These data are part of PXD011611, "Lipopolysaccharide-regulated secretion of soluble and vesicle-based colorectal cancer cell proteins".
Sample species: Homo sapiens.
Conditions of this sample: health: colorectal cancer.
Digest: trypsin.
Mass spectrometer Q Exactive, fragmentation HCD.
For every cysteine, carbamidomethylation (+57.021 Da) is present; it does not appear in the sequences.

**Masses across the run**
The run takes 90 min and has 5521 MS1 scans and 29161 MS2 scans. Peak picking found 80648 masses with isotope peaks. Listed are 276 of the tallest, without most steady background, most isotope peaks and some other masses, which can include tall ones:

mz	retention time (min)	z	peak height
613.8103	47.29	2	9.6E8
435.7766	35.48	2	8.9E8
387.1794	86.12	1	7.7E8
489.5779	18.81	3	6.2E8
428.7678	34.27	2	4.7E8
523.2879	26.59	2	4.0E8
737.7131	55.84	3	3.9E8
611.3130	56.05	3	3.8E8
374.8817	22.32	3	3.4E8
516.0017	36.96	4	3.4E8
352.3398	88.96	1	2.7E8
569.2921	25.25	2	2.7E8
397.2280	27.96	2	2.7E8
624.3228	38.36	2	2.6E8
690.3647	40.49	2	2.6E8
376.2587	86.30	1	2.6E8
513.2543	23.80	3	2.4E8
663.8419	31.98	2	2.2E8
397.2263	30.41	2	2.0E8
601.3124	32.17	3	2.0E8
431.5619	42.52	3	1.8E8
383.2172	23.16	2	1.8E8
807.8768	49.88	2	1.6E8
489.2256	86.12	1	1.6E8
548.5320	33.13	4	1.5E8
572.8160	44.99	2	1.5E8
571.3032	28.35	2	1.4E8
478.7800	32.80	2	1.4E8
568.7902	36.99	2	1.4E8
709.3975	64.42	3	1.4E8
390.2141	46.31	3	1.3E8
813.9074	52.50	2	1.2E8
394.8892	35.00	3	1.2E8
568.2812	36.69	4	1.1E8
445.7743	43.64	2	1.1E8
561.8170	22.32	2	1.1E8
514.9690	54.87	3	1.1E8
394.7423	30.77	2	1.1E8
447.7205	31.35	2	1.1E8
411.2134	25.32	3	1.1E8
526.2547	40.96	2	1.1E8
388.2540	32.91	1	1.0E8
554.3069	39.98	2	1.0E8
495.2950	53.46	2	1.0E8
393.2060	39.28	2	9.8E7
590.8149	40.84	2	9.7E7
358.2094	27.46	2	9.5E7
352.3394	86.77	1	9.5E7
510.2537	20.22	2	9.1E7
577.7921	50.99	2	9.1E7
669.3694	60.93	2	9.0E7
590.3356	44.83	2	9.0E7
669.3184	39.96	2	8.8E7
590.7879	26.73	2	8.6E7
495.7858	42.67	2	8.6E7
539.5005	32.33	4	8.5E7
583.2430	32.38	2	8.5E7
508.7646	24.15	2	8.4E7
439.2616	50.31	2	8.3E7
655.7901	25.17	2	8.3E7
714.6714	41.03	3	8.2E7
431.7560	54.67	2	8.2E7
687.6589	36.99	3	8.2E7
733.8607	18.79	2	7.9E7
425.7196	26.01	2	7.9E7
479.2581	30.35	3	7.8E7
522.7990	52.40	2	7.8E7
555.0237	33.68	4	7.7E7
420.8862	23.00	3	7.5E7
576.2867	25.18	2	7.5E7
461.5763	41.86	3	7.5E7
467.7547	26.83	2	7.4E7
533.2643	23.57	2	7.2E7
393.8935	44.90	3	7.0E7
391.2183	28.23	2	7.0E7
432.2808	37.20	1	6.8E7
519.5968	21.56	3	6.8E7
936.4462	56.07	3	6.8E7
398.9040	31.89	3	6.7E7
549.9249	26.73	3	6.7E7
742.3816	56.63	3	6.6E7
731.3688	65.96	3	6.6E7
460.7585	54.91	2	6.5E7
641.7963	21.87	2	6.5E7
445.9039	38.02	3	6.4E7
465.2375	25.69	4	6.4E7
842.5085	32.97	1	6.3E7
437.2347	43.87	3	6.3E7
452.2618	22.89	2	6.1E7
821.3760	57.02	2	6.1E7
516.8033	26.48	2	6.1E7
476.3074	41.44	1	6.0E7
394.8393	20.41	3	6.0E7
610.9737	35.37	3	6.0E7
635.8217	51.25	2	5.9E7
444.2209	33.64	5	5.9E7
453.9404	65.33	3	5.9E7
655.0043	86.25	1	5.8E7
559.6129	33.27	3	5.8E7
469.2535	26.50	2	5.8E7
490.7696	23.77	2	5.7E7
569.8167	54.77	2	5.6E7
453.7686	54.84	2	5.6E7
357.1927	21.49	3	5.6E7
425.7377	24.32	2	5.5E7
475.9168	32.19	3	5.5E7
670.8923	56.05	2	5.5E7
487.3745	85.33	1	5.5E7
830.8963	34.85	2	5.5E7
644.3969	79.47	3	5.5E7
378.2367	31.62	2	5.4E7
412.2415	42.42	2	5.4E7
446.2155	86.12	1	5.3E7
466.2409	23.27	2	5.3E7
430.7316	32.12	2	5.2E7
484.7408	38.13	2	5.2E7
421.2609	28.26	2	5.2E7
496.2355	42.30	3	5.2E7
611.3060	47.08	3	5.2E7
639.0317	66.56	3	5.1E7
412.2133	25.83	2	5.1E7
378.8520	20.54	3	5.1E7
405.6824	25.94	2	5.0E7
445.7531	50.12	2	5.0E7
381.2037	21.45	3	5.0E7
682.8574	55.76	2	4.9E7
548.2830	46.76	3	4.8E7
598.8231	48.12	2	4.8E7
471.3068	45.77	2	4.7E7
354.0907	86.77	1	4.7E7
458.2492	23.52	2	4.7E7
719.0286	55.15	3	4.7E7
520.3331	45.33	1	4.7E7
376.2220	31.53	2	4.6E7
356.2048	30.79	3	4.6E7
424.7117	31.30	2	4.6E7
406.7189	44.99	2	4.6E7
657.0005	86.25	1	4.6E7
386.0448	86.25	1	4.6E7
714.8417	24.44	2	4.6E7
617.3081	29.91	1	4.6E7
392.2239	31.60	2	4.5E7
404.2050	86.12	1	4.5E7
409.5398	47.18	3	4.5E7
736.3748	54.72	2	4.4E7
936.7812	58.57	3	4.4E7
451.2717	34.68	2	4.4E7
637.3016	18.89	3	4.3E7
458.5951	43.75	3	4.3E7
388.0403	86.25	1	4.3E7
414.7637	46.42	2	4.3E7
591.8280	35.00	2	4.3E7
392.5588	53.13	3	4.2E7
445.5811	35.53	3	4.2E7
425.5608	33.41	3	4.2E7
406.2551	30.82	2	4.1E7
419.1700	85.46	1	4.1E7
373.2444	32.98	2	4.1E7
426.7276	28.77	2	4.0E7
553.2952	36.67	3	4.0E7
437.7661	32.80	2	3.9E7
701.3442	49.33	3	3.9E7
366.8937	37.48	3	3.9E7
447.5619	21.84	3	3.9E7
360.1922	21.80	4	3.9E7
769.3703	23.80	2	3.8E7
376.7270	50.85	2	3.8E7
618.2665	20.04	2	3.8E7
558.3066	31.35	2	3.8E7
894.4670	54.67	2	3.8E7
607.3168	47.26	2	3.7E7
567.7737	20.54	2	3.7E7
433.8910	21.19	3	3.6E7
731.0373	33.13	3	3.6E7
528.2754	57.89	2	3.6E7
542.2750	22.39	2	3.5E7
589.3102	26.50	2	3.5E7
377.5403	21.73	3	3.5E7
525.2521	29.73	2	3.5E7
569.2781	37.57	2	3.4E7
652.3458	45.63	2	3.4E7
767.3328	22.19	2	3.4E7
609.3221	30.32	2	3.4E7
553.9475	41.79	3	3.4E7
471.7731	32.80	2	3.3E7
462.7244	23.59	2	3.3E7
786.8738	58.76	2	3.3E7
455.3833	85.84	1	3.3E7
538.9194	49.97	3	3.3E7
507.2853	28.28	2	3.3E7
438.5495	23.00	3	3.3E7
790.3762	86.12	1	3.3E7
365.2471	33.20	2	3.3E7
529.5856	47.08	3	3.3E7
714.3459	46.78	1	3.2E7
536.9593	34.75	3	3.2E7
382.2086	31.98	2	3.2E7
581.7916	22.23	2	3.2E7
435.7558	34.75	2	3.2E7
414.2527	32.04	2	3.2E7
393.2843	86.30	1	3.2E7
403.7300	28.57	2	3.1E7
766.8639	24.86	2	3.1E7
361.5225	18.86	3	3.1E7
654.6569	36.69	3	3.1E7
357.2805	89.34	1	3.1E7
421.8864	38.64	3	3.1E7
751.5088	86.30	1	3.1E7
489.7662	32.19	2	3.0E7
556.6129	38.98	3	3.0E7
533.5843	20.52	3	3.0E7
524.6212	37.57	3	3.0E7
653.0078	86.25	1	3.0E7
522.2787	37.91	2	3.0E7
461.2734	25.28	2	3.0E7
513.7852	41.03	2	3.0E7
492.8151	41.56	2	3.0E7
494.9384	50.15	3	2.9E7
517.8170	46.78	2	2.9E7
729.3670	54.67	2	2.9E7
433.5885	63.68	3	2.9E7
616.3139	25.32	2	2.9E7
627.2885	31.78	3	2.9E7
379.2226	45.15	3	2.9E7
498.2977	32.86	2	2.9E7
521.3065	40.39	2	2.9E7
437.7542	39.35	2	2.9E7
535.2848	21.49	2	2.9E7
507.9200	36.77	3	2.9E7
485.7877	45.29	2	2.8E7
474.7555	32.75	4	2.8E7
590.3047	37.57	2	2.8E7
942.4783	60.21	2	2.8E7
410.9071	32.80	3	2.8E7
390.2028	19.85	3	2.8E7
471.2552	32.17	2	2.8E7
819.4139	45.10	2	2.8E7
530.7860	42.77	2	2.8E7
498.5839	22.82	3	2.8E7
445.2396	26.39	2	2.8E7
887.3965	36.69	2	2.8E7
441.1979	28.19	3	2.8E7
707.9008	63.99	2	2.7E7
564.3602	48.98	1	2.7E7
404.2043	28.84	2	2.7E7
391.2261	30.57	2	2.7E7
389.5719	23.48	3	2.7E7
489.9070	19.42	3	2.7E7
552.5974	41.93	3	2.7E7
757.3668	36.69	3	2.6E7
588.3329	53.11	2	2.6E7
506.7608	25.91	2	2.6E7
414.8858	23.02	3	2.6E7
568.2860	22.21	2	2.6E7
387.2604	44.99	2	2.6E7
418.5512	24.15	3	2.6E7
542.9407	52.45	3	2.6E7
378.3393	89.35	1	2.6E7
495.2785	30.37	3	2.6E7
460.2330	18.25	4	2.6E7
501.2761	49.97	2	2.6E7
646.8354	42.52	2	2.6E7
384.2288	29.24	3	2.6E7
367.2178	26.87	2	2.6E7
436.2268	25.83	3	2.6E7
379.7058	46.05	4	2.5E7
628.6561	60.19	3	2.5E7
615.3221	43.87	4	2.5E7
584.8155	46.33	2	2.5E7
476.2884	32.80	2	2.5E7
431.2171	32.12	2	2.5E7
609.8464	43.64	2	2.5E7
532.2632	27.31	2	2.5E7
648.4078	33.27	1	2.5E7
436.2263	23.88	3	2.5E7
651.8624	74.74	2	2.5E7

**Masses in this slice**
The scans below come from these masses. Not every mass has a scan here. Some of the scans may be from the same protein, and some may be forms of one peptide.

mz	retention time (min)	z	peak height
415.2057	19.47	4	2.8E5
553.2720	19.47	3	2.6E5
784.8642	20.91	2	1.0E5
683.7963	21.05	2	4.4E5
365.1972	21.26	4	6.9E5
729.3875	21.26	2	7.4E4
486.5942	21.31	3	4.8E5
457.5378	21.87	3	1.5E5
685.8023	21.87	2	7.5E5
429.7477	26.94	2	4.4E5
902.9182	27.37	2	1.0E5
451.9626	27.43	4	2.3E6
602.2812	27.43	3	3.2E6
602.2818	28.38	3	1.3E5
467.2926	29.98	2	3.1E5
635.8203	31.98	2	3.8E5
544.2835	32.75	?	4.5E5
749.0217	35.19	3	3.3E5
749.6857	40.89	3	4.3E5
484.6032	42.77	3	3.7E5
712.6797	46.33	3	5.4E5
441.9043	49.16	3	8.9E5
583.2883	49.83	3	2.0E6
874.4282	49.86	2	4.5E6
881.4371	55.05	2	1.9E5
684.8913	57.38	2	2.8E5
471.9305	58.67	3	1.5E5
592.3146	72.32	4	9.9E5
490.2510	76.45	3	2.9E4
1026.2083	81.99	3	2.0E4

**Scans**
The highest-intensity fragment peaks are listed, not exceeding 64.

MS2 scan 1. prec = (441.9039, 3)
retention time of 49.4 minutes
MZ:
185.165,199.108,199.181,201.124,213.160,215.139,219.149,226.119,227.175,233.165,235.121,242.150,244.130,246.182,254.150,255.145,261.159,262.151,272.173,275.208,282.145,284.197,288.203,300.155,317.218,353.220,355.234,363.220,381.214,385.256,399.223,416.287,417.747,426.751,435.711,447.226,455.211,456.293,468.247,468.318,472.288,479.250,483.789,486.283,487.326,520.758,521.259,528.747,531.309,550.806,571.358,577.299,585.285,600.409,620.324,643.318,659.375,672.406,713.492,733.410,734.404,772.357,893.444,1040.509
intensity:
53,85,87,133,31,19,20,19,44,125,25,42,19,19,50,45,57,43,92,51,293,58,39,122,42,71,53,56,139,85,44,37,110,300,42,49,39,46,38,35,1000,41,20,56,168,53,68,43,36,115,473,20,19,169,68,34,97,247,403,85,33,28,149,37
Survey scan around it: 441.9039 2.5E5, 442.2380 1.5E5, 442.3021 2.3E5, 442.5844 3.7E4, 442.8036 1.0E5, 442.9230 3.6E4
Sequence: AVLFCLSE(me)DKK
Assignment confidence: 0.35
Close rivals: AVLFCLSED(me)KK (confidence 0.05)
From: Cofilin-1 (CFL1, P23528), if the peptide is right
Peak annotations, assuming the first:
* 275.208 = y2+
* 284.197 = b3+
* 447.226 = y7++
* 520.758 = y8++
* 521.259 = y8++ isotope
* 577.299 = y9++
* 620.324 = y5+
* 733.410 = y6+
* 893.444 = y7+
* 1040.509 = y8+

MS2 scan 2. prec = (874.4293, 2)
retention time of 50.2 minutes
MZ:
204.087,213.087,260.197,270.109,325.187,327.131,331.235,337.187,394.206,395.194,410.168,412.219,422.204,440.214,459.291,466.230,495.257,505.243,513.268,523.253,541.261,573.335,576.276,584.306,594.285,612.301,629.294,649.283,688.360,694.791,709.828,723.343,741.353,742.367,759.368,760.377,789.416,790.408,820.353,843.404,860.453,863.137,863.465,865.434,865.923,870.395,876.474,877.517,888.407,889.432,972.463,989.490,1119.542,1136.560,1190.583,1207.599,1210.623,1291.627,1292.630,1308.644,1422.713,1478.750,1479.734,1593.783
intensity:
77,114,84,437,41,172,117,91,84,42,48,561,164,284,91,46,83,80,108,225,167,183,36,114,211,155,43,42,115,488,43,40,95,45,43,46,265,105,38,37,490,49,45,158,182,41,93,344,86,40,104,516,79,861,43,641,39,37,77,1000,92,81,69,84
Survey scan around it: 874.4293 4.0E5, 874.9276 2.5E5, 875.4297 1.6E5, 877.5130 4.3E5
Sequence: GPDGLTAFEATDNQAIK
Assignment confidence: 0.99
From: Myotrophin (MTPN, P58546)
Peak annotations:
* 213.087 = int. PD
* 260.197 = y2+
* 270.109 = b3+
* 327.131 = b4+
* 331.235 = y3+
* 412.219 = a5+
* 422.204 = b5-H2O+
* 440.214 = b5+
* 459.291 = y4+
* 513.268 = a6+
* 523.253 = b6-H2O+
* 541.261 = b6+
* 573.335 = y5+
* 584.306 = a7+
* 594.285 = b7-H2O+
* 612.301 = b7+
* 688.360 = y6+
* 741.353 = b8-H2O+
* 759.368 = b8+
* 789.416 = y7+
* 860.453 = y8+
* 865.434 = parent-H2O++
* 865.923 = parent-NH3++
* 870.395 = b9-H2O+
* 888.407 = b9+
* 972.463 = y9-NH3+
* 989.490 = y9+
* 1119.542 = y10-NH3+
* 1136.560 = y10+
* 1190.583 = y11-NH3+
* 1207.599 = y11+
* 1291.627 = y12-NH3+
* 1308.644 = y12+
* 1478.750 = y14+
* 1593.783 = y15+

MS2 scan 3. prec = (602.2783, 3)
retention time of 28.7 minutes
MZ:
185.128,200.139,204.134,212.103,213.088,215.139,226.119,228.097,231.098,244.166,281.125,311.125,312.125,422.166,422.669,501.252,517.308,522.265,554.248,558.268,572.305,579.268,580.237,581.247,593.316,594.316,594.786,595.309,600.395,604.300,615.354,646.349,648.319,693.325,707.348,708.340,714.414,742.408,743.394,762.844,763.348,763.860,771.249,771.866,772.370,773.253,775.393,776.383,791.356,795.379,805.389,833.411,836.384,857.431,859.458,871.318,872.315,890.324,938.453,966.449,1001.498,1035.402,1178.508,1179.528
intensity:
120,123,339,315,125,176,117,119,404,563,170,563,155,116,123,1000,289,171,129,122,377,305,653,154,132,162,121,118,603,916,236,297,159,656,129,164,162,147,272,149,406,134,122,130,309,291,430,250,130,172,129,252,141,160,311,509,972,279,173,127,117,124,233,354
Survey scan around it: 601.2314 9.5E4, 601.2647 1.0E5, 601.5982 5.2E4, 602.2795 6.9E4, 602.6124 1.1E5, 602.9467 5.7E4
Sequence: HE(me)LQANCYEEVKDR
Assignment confidence: 0.40
From: Cofilin-1 (CFL1, P23528), if the peptide is right
Peak annotations:
* 281.125 = b2+
* 517.308 = y4+
* 522.265 = b4+
* 580.237 = b9++
* 646.349 = y5+
* 707.348 = b6+
* 775.393 = y6+
* 938.453 = y7+

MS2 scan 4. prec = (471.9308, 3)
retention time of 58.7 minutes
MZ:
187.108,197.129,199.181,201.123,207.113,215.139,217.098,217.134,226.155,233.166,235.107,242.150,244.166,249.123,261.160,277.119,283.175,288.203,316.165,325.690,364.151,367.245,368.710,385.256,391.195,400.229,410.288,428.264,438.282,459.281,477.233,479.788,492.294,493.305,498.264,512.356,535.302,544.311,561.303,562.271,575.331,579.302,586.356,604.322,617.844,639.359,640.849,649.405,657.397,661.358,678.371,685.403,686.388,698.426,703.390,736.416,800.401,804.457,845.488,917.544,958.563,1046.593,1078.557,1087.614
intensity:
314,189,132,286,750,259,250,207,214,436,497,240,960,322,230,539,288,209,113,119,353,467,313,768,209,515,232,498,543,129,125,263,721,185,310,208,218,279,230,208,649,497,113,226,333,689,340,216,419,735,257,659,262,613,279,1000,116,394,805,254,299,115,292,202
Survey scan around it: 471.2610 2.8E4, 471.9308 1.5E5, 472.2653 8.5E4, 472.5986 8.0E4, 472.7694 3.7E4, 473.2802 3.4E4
Sequence: NR(cit)HGLVPFAFVR
Assignment confidence: 0.25
Close rivals: N(deam)RHGLVPFAFVR (confidence 0.15)
From: Serine/arginine-rich splicing factor 9 (SRSF9, Q13242), if the peptide is right
Peak annotations, assuming the first:
* 368.710 = y6++
* 492.294 = y4+
* 562.271 = b5-NH3+
* 579.302 = b5+
* 639.359 = y5+
* 678.371 = b6+
* 736.416 = y6+

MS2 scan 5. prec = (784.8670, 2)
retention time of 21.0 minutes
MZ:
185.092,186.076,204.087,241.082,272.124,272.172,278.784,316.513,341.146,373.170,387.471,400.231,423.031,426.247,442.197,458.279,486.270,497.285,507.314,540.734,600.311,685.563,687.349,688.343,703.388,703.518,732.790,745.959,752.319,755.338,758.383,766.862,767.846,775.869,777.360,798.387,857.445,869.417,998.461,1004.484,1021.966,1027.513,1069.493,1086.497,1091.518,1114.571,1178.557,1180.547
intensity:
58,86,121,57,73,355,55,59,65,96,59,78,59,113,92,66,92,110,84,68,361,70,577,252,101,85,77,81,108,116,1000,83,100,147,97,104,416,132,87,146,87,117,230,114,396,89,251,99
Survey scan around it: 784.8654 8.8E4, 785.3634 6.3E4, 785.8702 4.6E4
Sequence: TSTTSSM(ox)VASAEQPR
Assignment confidence: 0.99
From: Protein phosphatase inhibitor 2 family member B (PPP1R2B, Q6NXS1) (or a close relative)
Peak annotations:
* 272.124 = b3-H2O+
* 272.172 = y2+
* 373.170 = b4-H2O+
* 400.231 = y3+
* 600.311 = y5+
* 687.349 = y6+
* 758.383 = y7+
* 775.869 = parent-H2O++
* 857.445 = y8+
* 1004.484 = y9+
* 1027.513 = y10-CH4SO+
* 1091.518 = y10+
* 1178.557 = y11+

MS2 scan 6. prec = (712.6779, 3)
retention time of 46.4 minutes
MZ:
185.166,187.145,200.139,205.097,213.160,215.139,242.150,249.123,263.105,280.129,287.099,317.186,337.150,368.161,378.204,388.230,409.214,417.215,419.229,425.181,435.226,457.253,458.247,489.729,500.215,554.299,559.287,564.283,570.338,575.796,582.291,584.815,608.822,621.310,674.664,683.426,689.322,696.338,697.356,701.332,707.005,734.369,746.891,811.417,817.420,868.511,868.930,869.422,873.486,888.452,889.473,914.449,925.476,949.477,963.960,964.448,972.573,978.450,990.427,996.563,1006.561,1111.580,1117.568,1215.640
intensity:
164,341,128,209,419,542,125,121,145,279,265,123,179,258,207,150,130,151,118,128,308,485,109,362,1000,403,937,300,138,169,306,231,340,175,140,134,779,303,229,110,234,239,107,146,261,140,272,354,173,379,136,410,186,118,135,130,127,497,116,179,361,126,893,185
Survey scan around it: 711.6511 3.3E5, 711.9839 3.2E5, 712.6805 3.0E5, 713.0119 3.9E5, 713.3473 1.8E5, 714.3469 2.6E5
Sequence: NGDLDEVKDYVAKGEDVNR
Assignment confidence: 0.99
From: Myotrophin (MTPN, P58546)
Peak annotations:
* 287.099 = b3+
* 388.230 = y3+
* 409.214 = y7++
* 575.796 = y10++
* 674.664 = y18+++
* 689.322 = y6+
* 697.356 = y12++
* 707.005 = parent-NH3+++
* 746.891 = y13++
* 811.417 = y14++
* 817.420 = y7+
* 868.930 = y15++
* 888.452 = y8+
* 925.476 = y16++

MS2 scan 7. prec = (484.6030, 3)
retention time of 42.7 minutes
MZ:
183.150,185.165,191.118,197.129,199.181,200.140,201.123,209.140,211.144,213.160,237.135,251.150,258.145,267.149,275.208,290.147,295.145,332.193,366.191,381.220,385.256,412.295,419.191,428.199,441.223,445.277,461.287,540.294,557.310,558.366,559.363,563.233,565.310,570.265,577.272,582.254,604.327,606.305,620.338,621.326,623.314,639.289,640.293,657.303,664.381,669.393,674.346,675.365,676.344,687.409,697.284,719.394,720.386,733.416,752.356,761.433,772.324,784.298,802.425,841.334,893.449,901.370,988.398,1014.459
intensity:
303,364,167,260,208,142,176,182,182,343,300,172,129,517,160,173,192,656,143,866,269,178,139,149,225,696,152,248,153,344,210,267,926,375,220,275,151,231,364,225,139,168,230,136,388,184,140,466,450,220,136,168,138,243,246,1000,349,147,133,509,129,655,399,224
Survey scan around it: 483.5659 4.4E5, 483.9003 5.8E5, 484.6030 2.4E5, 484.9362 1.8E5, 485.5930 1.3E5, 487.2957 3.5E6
Sequence: KAVLFCLSE(me)DKK
Assignment confidence: 0.35
Close rivals: KAVLFCLSED(me)KK (confidence 0.05)
From: Cofilin-1 (CFL1, P23528), if the peptide is right
Peak annotations, assuming the first:
* 200.140 = b2+
* 258.145 = y4-H2O++
* 267.149 = y4++
* 275.208 = y2+
* 412.295 = b4+
* 559.363 = b5+
* 719.394 = b6+
* 733.416 = y6+
* 893.449 = y7+

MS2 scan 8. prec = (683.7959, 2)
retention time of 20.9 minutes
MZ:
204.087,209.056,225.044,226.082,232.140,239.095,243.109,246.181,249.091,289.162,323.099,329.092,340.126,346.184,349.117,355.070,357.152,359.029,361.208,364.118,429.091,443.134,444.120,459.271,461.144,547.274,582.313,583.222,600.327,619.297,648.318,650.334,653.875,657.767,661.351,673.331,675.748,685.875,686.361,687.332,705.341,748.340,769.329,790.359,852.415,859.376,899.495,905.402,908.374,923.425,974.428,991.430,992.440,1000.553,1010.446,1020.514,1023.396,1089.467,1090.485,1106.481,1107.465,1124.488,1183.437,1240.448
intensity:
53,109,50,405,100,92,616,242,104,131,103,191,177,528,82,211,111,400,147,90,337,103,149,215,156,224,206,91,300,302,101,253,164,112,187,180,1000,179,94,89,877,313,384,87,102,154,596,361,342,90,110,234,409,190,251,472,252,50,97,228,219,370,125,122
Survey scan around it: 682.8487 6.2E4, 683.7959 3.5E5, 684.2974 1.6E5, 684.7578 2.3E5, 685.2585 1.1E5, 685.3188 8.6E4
Sequence: NQNSW(diox)GTGEDVK
Assignment confidence: 0.90
From: Lamin-B1 (LMNB1, P20700)
Peak annotations:
* 226.082 = b2-NH3+
* 243.109 = b2+
* 246.181 = y2+
* 340.126 = b3-NH3+
* 357.152 = b3+
* 361.208 = y3+
* 547.274 = y5+
* 648.318 = y6+
* 687.332 = y7-H2O+
* 705.341 = y7+
* 905.402 = y8-H2O+
* 992.440 = y9-H2O+
* 1010.446 = y9+
* 1106.481 = y10-H2O+
* 1107.465 = y10-NH3+
* 1124.488 = y10+

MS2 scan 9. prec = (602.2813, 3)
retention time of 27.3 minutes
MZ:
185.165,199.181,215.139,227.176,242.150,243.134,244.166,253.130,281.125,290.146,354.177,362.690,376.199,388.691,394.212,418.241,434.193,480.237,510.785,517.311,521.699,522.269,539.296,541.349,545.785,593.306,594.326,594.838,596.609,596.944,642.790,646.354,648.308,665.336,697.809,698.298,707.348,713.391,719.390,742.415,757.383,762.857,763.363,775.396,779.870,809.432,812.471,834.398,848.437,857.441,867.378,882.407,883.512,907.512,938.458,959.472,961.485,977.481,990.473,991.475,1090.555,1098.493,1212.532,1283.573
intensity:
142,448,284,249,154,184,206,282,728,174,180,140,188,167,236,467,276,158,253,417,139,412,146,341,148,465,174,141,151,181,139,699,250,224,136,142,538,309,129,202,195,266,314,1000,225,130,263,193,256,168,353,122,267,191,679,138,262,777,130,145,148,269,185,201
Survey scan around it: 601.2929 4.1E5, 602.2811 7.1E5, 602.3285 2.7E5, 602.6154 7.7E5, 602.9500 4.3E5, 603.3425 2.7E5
Sequence: HE(me)LQANCYEEVKDR
Assignment confidence: 0.90
From: Cofilin-1 (CFL1, P23528)
Peak annotations:
* 242.150 = int. LQ
* 253.130 = a2+
* 281.125 = b2+
* 290.146 = y2+
* 354.177 = b6++
* 376.199 = b3-H2O+
* 394.212 = b3+
* 418.241 = y3+
* 434.193 = b7++
* 517.311 = y4+
* 522.269 = b4+
* 593.306 = b5+
* 596.609 = parent-NH3+++
* 596.944 = parent-NH3+++ isotope
* 646.354 = y5+
* 697.809 = y11-NH3++
* 707.348 = b6+
* 757.383 = y6-H2O+
* 762.857 = y12++
* 763.363 = y12++ isotope
* 775.396 = y6+
* 867.378 = b7+
* 938.458 = y7+
* 1098.493 = y8+
* 1212.532 = y9+
* 1283.573 = y10+

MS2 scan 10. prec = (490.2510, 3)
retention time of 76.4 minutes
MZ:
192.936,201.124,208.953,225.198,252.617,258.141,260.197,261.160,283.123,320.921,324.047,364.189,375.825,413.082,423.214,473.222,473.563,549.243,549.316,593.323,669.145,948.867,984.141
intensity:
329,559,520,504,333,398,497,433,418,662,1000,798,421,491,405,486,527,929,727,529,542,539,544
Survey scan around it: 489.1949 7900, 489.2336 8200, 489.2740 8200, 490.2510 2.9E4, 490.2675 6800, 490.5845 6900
Sequence: unassigned

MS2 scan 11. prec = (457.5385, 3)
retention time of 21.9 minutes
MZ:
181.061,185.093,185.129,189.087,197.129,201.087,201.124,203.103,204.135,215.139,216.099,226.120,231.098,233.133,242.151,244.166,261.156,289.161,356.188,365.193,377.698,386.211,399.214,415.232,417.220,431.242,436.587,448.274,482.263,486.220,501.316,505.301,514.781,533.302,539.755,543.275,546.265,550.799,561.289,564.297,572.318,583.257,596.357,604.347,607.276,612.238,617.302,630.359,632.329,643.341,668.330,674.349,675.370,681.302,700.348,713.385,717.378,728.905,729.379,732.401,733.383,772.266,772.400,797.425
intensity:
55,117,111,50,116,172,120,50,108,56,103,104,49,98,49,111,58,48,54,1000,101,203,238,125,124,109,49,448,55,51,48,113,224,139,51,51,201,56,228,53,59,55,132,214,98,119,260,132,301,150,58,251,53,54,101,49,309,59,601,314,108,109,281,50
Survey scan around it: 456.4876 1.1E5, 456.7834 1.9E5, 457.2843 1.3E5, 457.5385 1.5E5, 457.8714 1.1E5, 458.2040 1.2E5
Sequence: SQYEVM(ox)AEQNR
Assignment confidence: 0.90
From: Keratin, type I cytoskeletal 19 (KRT19, P08727) (or a close relative)
Peak annotations:
* 216.099 = b2+
* 289.161 = y2+
* 399.214 = y3-H2O+
* 417.220 = y3+
* 546.265 = y4+
* 607.276 = b5+
* 617.302 = y5+

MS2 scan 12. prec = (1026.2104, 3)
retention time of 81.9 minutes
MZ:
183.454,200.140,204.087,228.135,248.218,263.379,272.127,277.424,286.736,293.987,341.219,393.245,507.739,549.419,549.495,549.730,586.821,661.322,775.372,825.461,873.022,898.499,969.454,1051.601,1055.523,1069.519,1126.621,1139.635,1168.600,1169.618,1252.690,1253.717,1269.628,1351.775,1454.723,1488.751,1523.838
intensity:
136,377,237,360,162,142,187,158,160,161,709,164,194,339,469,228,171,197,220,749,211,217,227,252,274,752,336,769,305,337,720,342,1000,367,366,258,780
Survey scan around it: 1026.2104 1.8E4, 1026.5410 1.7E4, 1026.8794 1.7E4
Sequence: no reliable match

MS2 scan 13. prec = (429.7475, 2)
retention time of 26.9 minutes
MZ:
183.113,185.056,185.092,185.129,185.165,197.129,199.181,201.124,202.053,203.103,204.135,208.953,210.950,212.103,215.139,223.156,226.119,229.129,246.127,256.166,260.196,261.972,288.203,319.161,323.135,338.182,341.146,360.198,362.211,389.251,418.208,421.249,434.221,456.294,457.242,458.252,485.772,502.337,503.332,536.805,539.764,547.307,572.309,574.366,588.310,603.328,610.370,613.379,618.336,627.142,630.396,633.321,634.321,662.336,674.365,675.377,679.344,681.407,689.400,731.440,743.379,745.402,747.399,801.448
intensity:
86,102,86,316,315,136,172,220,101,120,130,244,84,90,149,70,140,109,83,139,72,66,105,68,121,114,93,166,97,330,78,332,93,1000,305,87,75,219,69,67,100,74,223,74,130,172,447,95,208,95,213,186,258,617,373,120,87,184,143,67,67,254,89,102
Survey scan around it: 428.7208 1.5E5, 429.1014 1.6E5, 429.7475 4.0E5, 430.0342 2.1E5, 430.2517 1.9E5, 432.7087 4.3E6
Sequence: LAAM(ox)PALR
Assignment confidence: 0.99
From: Leucine-rich repeat-containing protein 20 (LRRC20, Q8TCA0)
Peak annotations:
* 185.129 = b2+
* 256.166 = b3+
* 288.203 = y2+
* 456.294 = y4+
* 603.328 = y5+
* 610.370 = y6-CH4SO+
* 674.365 = y6+
* 681.407 = y7-CH4SO+
* 745.402 = y7+

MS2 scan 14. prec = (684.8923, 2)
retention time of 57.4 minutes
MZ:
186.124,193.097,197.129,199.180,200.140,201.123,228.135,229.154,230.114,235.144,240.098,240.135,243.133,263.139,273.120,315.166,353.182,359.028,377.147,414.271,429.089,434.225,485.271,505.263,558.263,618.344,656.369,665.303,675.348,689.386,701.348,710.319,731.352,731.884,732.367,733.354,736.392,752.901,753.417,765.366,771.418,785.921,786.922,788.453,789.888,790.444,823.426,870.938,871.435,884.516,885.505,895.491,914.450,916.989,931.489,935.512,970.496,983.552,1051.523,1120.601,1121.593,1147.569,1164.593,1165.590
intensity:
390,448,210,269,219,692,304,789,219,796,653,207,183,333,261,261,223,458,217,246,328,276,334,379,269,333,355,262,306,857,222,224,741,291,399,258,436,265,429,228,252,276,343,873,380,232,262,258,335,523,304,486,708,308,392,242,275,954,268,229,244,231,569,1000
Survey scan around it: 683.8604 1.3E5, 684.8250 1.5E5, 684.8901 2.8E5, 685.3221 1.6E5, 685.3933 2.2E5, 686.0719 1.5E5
Sequence: LGGSAVIS(fo)LEGKPL
Assignment confidence: 0.35
From: Cofilin-1 (CFL1, P23528), if the peptide is right
Peak annotations:
* 200.140 = a3+
* 228.135 = b3+
* 229.154 = y2+
* 315.166 = b4+
* 414.271 = y4+
* 485.271 = b6+
* 753.417 = y7-H2O+
* 771.418 = y7+
* 884.516 = y8+

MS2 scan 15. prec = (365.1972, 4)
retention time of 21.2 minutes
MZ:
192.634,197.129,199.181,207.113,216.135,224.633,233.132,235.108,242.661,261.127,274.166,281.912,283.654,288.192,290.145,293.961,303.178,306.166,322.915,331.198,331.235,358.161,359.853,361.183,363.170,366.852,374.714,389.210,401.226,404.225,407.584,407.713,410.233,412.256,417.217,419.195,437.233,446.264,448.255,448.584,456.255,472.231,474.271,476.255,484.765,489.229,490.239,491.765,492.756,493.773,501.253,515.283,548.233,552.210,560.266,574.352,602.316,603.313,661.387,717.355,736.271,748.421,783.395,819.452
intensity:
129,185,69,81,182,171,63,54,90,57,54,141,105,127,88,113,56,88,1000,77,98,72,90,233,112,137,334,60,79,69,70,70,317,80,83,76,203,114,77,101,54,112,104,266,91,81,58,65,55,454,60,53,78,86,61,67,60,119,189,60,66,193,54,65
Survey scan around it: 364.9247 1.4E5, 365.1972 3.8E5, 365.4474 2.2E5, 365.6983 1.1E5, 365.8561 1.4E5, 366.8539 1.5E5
Sequence: SKM(ox)IYASSKDAIK
Assignment confidence: 0.99
From: Cofilin-1 (CFL1, P23528) (or a close relative)
Peak annotations:
* 216.135 = b2+
* 331.198 = y6++
* 331.235 = y3+
* 363.170 = b3+
* 374.714 = y7++
* 401.226 = y8-H2O++
* 410.233 = y8++
* 412.256 = b4-CH4SO+
* 446.264 = y4+
* 476.255 = b4+
* 491.765 = y9++
* 574.352 = y5+
* 661.387 = y6+
* 748.421 = y7+
* 819.452 = y8+

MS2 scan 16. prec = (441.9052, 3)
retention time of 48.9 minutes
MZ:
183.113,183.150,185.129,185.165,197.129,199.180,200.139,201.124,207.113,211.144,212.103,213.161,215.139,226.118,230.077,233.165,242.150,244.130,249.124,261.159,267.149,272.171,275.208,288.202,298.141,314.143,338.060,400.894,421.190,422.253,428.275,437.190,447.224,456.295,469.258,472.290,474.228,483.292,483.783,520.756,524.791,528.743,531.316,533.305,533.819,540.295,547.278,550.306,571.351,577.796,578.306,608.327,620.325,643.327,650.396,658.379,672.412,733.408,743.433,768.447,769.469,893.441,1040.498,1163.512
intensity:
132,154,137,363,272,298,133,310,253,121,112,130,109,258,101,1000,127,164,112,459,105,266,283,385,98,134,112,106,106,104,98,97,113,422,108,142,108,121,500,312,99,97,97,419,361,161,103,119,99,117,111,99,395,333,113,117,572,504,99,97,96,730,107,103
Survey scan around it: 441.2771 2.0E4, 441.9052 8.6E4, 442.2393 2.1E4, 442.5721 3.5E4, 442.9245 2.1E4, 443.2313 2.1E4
Sequence: AVLFCLSE(me)DKK
Assignment confidence: 0.75
Close rivals: AVLFCLSED(me)KK (confidence 0.10)
From: Cofilin-1 (CFL1, P23528)
Peak annotations, assuming the first:
* 267.149 = y4++
* 275.208 = y2+
* 447.224 = y7++
* 520.756 = y8++
* 620.325 = y5+
* 733.408 = y6+
* 893.441 = y7+
* 1040.498 = y8+

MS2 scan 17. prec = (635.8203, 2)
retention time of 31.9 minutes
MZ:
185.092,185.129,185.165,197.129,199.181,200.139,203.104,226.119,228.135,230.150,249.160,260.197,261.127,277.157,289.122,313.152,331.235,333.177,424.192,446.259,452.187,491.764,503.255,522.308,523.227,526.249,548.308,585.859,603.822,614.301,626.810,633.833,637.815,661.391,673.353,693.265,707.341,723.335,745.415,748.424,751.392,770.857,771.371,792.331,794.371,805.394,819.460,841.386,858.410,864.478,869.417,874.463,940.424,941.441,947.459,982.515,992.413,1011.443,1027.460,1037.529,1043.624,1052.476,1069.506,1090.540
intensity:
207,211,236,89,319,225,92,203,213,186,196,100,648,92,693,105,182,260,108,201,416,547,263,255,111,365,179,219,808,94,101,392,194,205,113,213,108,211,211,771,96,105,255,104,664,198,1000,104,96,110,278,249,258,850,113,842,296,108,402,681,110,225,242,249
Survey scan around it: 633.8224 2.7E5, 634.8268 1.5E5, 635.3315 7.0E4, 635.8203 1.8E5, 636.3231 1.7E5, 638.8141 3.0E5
Relative to scan 15, the neutral mass is about 187.13 Da lighter. Recurring here: scan 15's y3+, y4+, y6+, y7+, y8+ and y9++. Moved by the same mass: that scan's b4+ to 289.122 (b2+ here).
Sequence: (fo)-M(ox)IYASSKDAIK
Assignment confidence: 0.90
From: Cofilin-1 (CFL1, P23528) (or a close relative)
Peak annotations:
* 260.197 = y2+
* 261.127 = a2+
* 289.122 = b2+
* 331.235 = y3+
* 424.192 = a3+
* 446.259 = y4+
* 452.187 = b3+
* 491.764 = y9++
* 523.227 = b4+
* 548.308 = y10++
* 603.822 = parent-CH4SO++
* 626.810 = parent-H2O++
* 661.391 = y6+
* 748.424 = y7+
* 819.460 = y8+
* 940.424 = b8+
* 982.515 = y9+
* 1011.443 = b9+

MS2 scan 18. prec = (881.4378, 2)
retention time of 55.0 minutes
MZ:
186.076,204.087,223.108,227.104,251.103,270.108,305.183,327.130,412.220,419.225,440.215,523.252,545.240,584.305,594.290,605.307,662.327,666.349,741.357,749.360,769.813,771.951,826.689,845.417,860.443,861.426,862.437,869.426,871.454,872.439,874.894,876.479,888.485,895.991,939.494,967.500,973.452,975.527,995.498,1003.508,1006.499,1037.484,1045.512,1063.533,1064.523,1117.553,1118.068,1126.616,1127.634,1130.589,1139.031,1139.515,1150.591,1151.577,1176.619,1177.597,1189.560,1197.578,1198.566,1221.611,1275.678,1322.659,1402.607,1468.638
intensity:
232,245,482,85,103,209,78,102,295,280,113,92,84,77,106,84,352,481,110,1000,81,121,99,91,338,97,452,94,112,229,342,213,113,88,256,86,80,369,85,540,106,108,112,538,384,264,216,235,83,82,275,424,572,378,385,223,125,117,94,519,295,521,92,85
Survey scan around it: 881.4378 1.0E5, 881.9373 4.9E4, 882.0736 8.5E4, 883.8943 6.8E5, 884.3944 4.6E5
Relative to scan 2, the neutral mass is about 14.02 Da heavier. Shared peaks include scan 2's b3+, b4+, b5+ and y8+. Moved by the same mass: scan 2's y9+ to 1003.508, y11+ to 1221.611, y12+ to 1322.659.
Sequence: GPDGLTAFE(me)ATDNQAIK
Assignment confidence: 0.90
From: Myotrophin (MTPN, P58546)
Peak annotations:
* 270.108 = b3+
* 327.130 = b4+
* 412.220 = a5+
* 440.215 = b5+
* 523.252 = b6-H2O+
* 594.290 = b7-H2O+
* 741.357 = b8-H2O+
* 860.443 = y8+
* 872.439 = parent-H2O++
* 973.452 = b10+
* 1003.508 = y9+
* 1221.611 = y11+
* 1322.659 = y12+

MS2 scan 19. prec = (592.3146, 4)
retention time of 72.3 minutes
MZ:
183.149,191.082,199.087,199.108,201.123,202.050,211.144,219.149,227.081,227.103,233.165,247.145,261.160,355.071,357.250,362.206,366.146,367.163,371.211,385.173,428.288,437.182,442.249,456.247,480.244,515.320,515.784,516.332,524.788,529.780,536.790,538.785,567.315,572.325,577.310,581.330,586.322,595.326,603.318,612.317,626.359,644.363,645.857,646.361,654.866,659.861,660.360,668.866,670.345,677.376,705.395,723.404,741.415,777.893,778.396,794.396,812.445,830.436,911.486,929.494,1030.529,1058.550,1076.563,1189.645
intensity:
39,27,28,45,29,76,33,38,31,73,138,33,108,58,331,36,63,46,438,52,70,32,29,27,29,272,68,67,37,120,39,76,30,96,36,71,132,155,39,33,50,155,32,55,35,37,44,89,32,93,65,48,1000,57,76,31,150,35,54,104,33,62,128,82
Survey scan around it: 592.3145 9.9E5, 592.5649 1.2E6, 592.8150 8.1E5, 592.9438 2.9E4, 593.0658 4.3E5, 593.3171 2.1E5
Sequence: ESKKEDLVFIFW(diox)APESAPLK
Assignment confidence: 0.90
From: Cofilin-1 (CFL1, P23528) (or a close relative)
Peak annotations:
* 183.149 = int. PL-CO
* 199.108 = int. PE-CO
* 211.144 = int. PL
* 219.149 = int. VF-CO
* 227.103 = int. PE
* 233.165 = int. FI-CO
* 247.145 = int. VF
* 261.160 = int. FI
* 357.250 = y3+
* 362.206 = y7-H2O++
* 366.146 = int. FW(diox)
* 371.211 = y7++
* 385.173 = int. APES
* 428.288 = y4+
* 437.182 = int. FW(diox)A
* 456.247 = b4-NH3+
* 515.320 = y5+
* 529.780 = b9-H2O++
* 538.785 = b9++
* 586.322 = b10-H2O++
* 595.326 = b10++
* 644.363 = y6+
* 659.861 = b11-H2O++
* 660.360 = b11-H2O++ isotope
* 668.866 = b11++
* 723.404 = y7-H2O+
* 741.415 = y7+
* 777.893 = b12++
* 778.396 = b12++ isotope
* 812.445 = y8+
* 911.486 = b8-H2O+
* 929.494 = b8+
* 1030.529 = y9+
* 1058.550 = b9-H2O+
* 1076.563 = b9+
* 1189.645 = b10+

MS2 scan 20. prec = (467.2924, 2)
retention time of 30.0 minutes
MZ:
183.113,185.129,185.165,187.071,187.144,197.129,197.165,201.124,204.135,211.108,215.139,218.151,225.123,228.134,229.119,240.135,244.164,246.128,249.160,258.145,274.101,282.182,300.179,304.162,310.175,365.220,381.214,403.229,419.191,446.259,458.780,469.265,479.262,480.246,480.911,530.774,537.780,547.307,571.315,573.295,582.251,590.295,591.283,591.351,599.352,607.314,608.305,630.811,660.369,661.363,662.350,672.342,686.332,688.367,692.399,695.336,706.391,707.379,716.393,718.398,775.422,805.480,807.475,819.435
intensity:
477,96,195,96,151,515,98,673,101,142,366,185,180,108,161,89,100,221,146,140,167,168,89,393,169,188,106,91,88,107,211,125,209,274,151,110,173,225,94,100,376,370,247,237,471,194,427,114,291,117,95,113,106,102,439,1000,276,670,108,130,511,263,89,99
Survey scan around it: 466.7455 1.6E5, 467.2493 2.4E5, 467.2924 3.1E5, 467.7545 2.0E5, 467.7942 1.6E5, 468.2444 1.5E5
Sequence: KLTPLAYK
Assignment confidence: 0.90
From: Sonic hedgehog protein (SHH, Q15465)
Peak annotations:
* 310.175 = y2+
* 381.214 = y3+
* 458.780 = parent-NH3++
* 591.351 = y5+
* 692.399 = y6+
* 805.480 = y7+

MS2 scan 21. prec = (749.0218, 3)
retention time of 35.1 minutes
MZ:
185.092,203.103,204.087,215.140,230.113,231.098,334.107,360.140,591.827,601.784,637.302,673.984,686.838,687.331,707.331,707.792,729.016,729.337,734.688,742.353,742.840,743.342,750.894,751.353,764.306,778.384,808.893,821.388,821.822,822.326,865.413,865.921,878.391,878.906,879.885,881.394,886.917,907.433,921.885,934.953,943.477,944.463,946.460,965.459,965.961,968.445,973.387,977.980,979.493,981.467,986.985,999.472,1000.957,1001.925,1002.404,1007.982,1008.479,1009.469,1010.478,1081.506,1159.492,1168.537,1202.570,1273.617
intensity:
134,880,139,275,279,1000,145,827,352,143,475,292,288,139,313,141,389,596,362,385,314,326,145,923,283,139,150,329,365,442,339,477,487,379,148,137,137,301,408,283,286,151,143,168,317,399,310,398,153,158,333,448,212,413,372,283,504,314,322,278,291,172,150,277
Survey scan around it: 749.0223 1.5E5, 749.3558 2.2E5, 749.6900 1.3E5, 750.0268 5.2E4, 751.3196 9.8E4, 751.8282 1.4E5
Sequence: TEELNR(cit)EVAGHTEQLQM(ox)SR
Assignment confidence: 0.90
From: Keratin, type I cytoskeletal 19 (KRT19, P08727) (or a close relative)
Peak annotations:
* 203.103 = a2+
* 231.098 = b2+
* 360.140 = b3+
* 601.784 = y10++
* 637.302 = y11++
* 686.838 = y12++
* 742.353 = y13-H2O++
* 742.840 = y13-NH3++
* 743.342 = parent-NH3+++
* 751.353 = y13++
* 778.384 = y6+
* 821.388 = y14-NH3++
* 886.917 = y15++
* 907.433 = y7+
* 934.953 = y16-NH3++
* 943.477 = y16++
* 999.472 = y17-NH3++
* 1007.982 = y17++
* 1008.479 = y8+
* 1202.570 = y10+
* 1273.617 = y11+

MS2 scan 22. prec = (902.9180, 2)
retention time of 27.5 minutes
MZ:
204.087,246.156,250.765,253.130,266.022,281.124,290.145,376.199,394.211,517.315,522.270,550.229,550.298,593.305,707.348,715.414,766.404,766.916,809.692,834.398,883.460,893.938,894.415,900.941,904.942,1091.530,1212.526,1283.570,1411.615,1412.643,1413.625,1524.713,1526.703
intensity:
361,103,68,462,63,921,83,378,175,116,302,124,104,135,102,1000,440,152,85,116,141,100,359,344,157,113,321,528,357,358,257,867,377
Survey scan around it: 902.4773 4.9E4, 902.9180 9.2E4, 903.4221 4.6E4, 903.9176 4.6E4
Same neutral mass as scan 9, in a different charge state and at about the same time. Recurring here: scan 9's b3+, b4+, b5+, b6+, y2+, y4+, y9+ and y10+.
Sequence: HE(me)LQANCYEEVKDR
Assignment confidence: 0.90
From: Cofilin-1 (CFL1, P23528)
Peak annotations:
* 253.130 = a2+
* 281.124 = b2+
* 290.145 = y2+
* 376.199 = b3-H2O+
* 394.211 = b3+
* 517.315 = y4+
* 522.270 = b4+
* 593.305 = b5+
* 707.348 = b6+
* 834.398 = y13++
* 894.415 = parent-NH3++
* 1212.526 = y9+
* 1283.570 = y10+
* 1411.615 = y11+
* 1524.713 = y12+

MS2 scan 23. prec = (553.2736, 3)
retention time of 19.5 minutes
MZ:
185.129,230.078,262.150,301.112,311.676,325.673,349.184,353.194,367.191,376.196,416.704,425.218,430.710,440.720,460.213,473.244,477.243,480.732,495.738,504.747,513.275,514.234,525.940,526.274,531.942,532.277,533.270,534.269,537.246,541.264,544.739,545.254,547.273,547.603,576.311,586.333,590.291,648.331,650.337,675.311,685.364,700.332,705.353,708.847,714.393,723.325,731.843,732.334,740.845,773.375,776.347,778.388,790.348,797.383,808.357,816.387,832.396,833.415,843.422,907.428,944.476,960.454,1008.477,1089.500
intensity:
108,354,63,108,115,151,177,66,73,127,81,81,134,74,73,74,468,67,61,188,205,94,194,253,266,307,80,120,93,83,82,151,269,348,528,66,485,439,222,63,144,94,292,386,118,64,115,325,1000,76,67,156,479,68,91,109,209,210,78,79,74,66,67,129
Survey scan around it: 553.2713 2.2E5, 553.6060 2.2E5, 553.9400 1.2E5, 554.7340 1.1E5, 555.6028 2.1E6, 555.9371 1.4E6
Sequence: REVAGHTEQLQM(ox)SR
Assignment confidence: 0.99
From: Keratin, type I cytoskeletal 19 (KRT19, P08727) (or a close relative)
Peak annotations:
* 262.150 = y2+
* 325.673 = b6++
* 367.191 = b7-H2O++
* 376.196 = b7++
* 440.720 = b8++
* 473.244 = y4-CH4SO+
* 495.738 = b9-H2O++
* 504.747 = b9++
* 513.275 = b5+
* 531.942 = parent-CH4SO+++
* 532.277 = parent-CH4SO+++ isotope
* 537.246 = y4+
* 547.273 = parent-H2O+++
* 547.603 = parent-NH3+++
* 586.333 = y5-CH4SO+
* 650.337 = b6+
* 714.393 = y6-CH4SO+
* 778.388 = y6+
* 907.428 = y7+
* 944.476 = y8-CH4SO+
* 1008.477 = b9+

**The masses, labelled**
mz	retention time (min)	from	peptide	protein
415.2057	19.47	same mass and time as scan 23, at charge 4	REVAGHTEQLQM(ox)SR	KRT19 (or a close relative)
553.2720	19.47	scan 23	REVAGHTEQLQM(ox)SR	KRT19 (or a close relative)
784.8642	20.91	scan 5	TSTTSSM(ox)VASAEQPR	PPP1R2B (or a close relative)
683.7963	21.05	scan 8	NQNSW(diox)GTGEDVK	LMNB1
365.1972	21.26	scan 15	SKM(ox)IYASSKDAIK	CFL1 (or a close relative)
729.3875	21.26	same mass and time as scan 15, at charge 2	SKM(ox)IYASSKDAIK	CFL1 (or a close relative)
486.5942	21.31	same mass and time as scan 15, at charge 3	SKM(ox)IYASSKDAIK	CFL1 (or a close relative)
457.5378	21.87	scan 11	SQYEVM(ox)AEQNR	KRT19 (or a close relative)
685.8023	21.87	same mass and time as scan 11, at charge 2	SQYEVM(ox)AEQNR	KRT19 (or a close relative)
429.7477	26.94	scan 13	LAAM(ox)PALR	LRRC20
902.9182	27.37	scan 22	HE(me)LQANCYEEVKDR	CFL1
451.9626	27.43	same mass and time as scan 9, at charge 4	HE(me)LQANCYEEVKDR	CFL1
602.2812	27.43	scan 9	HE(me)LQANCYEEVKDR	CFL1
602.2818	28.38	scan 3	HE(me)LQANCYEEVKDR (only a guess)	CFL1, if the peptide is right
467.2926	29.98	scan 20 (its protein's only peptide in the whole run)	KLTPLAYK	SHH (rests on one peptide)
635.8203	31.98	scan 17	(fo)-M(ox)IYASSKDAIK	CFL1 (or a close relative)
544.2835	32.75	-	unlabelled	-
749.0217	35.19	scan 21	TEELNR(cit)EVAGHTEQLQM(ox)SR	KRT19 (or a close relative)
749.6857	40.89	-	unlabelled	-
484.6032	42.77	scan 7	KAVLFCLSE(me)DKK (only a guess)	CFL1, if the peptide is right
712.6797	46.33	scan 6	NGDLDEVKDYVAKGEDVNR	MTPN
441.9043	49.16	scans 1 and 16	AVLFCLSE(me)DKK (site uncertain)	CFL1
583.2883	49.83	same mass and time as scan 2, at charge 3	GPDGLTAFEATDNQAIK	MTPN
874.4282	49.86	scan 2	GPDGLTAFEATDNQAIK	MTPN
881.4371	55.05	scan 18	GPDGLTAFE(me)ATDNQAIK	MTPN
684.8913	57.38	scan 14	LGGSAVIS(fo)LEGKPL (only a guess)	CFL1, if the peptide is right
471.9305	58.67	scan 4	NR(cit)HGLVPFAFVR (only a guess)	SRSF9, if the peptide is right
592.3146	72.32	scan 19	ESKKEDLVFIFW(diox)APESAPLK	CFL1 (or a close relative)
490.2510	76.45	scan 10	unlabelled	-
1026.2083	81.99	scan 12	unlabelled	-

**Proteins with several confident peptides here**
- Scans 2, 6 and 18: 2 peptides of Myotrophin (MTPN, P58546). These scans cover residues 12-30 and 98-114 of its 118 residues.
- Scans 9, 15, 16, 17, 19 and 22: 5 peptides of Cofilin-1 (CFL1, P23528). These scans cover residues 35-45, 93-125 and 133-146 of its 166 residues. 3 of the peptides could also come from a close relative. Scans 1, 3, 7 and 14 may belong here too.
- Scans 11, 21 and 23: 3 peptides of Keratin, type I cytoskeletal 19 (KRT19, P08727). These scans cover residues 254-264 and 275-293 of its 400 residues.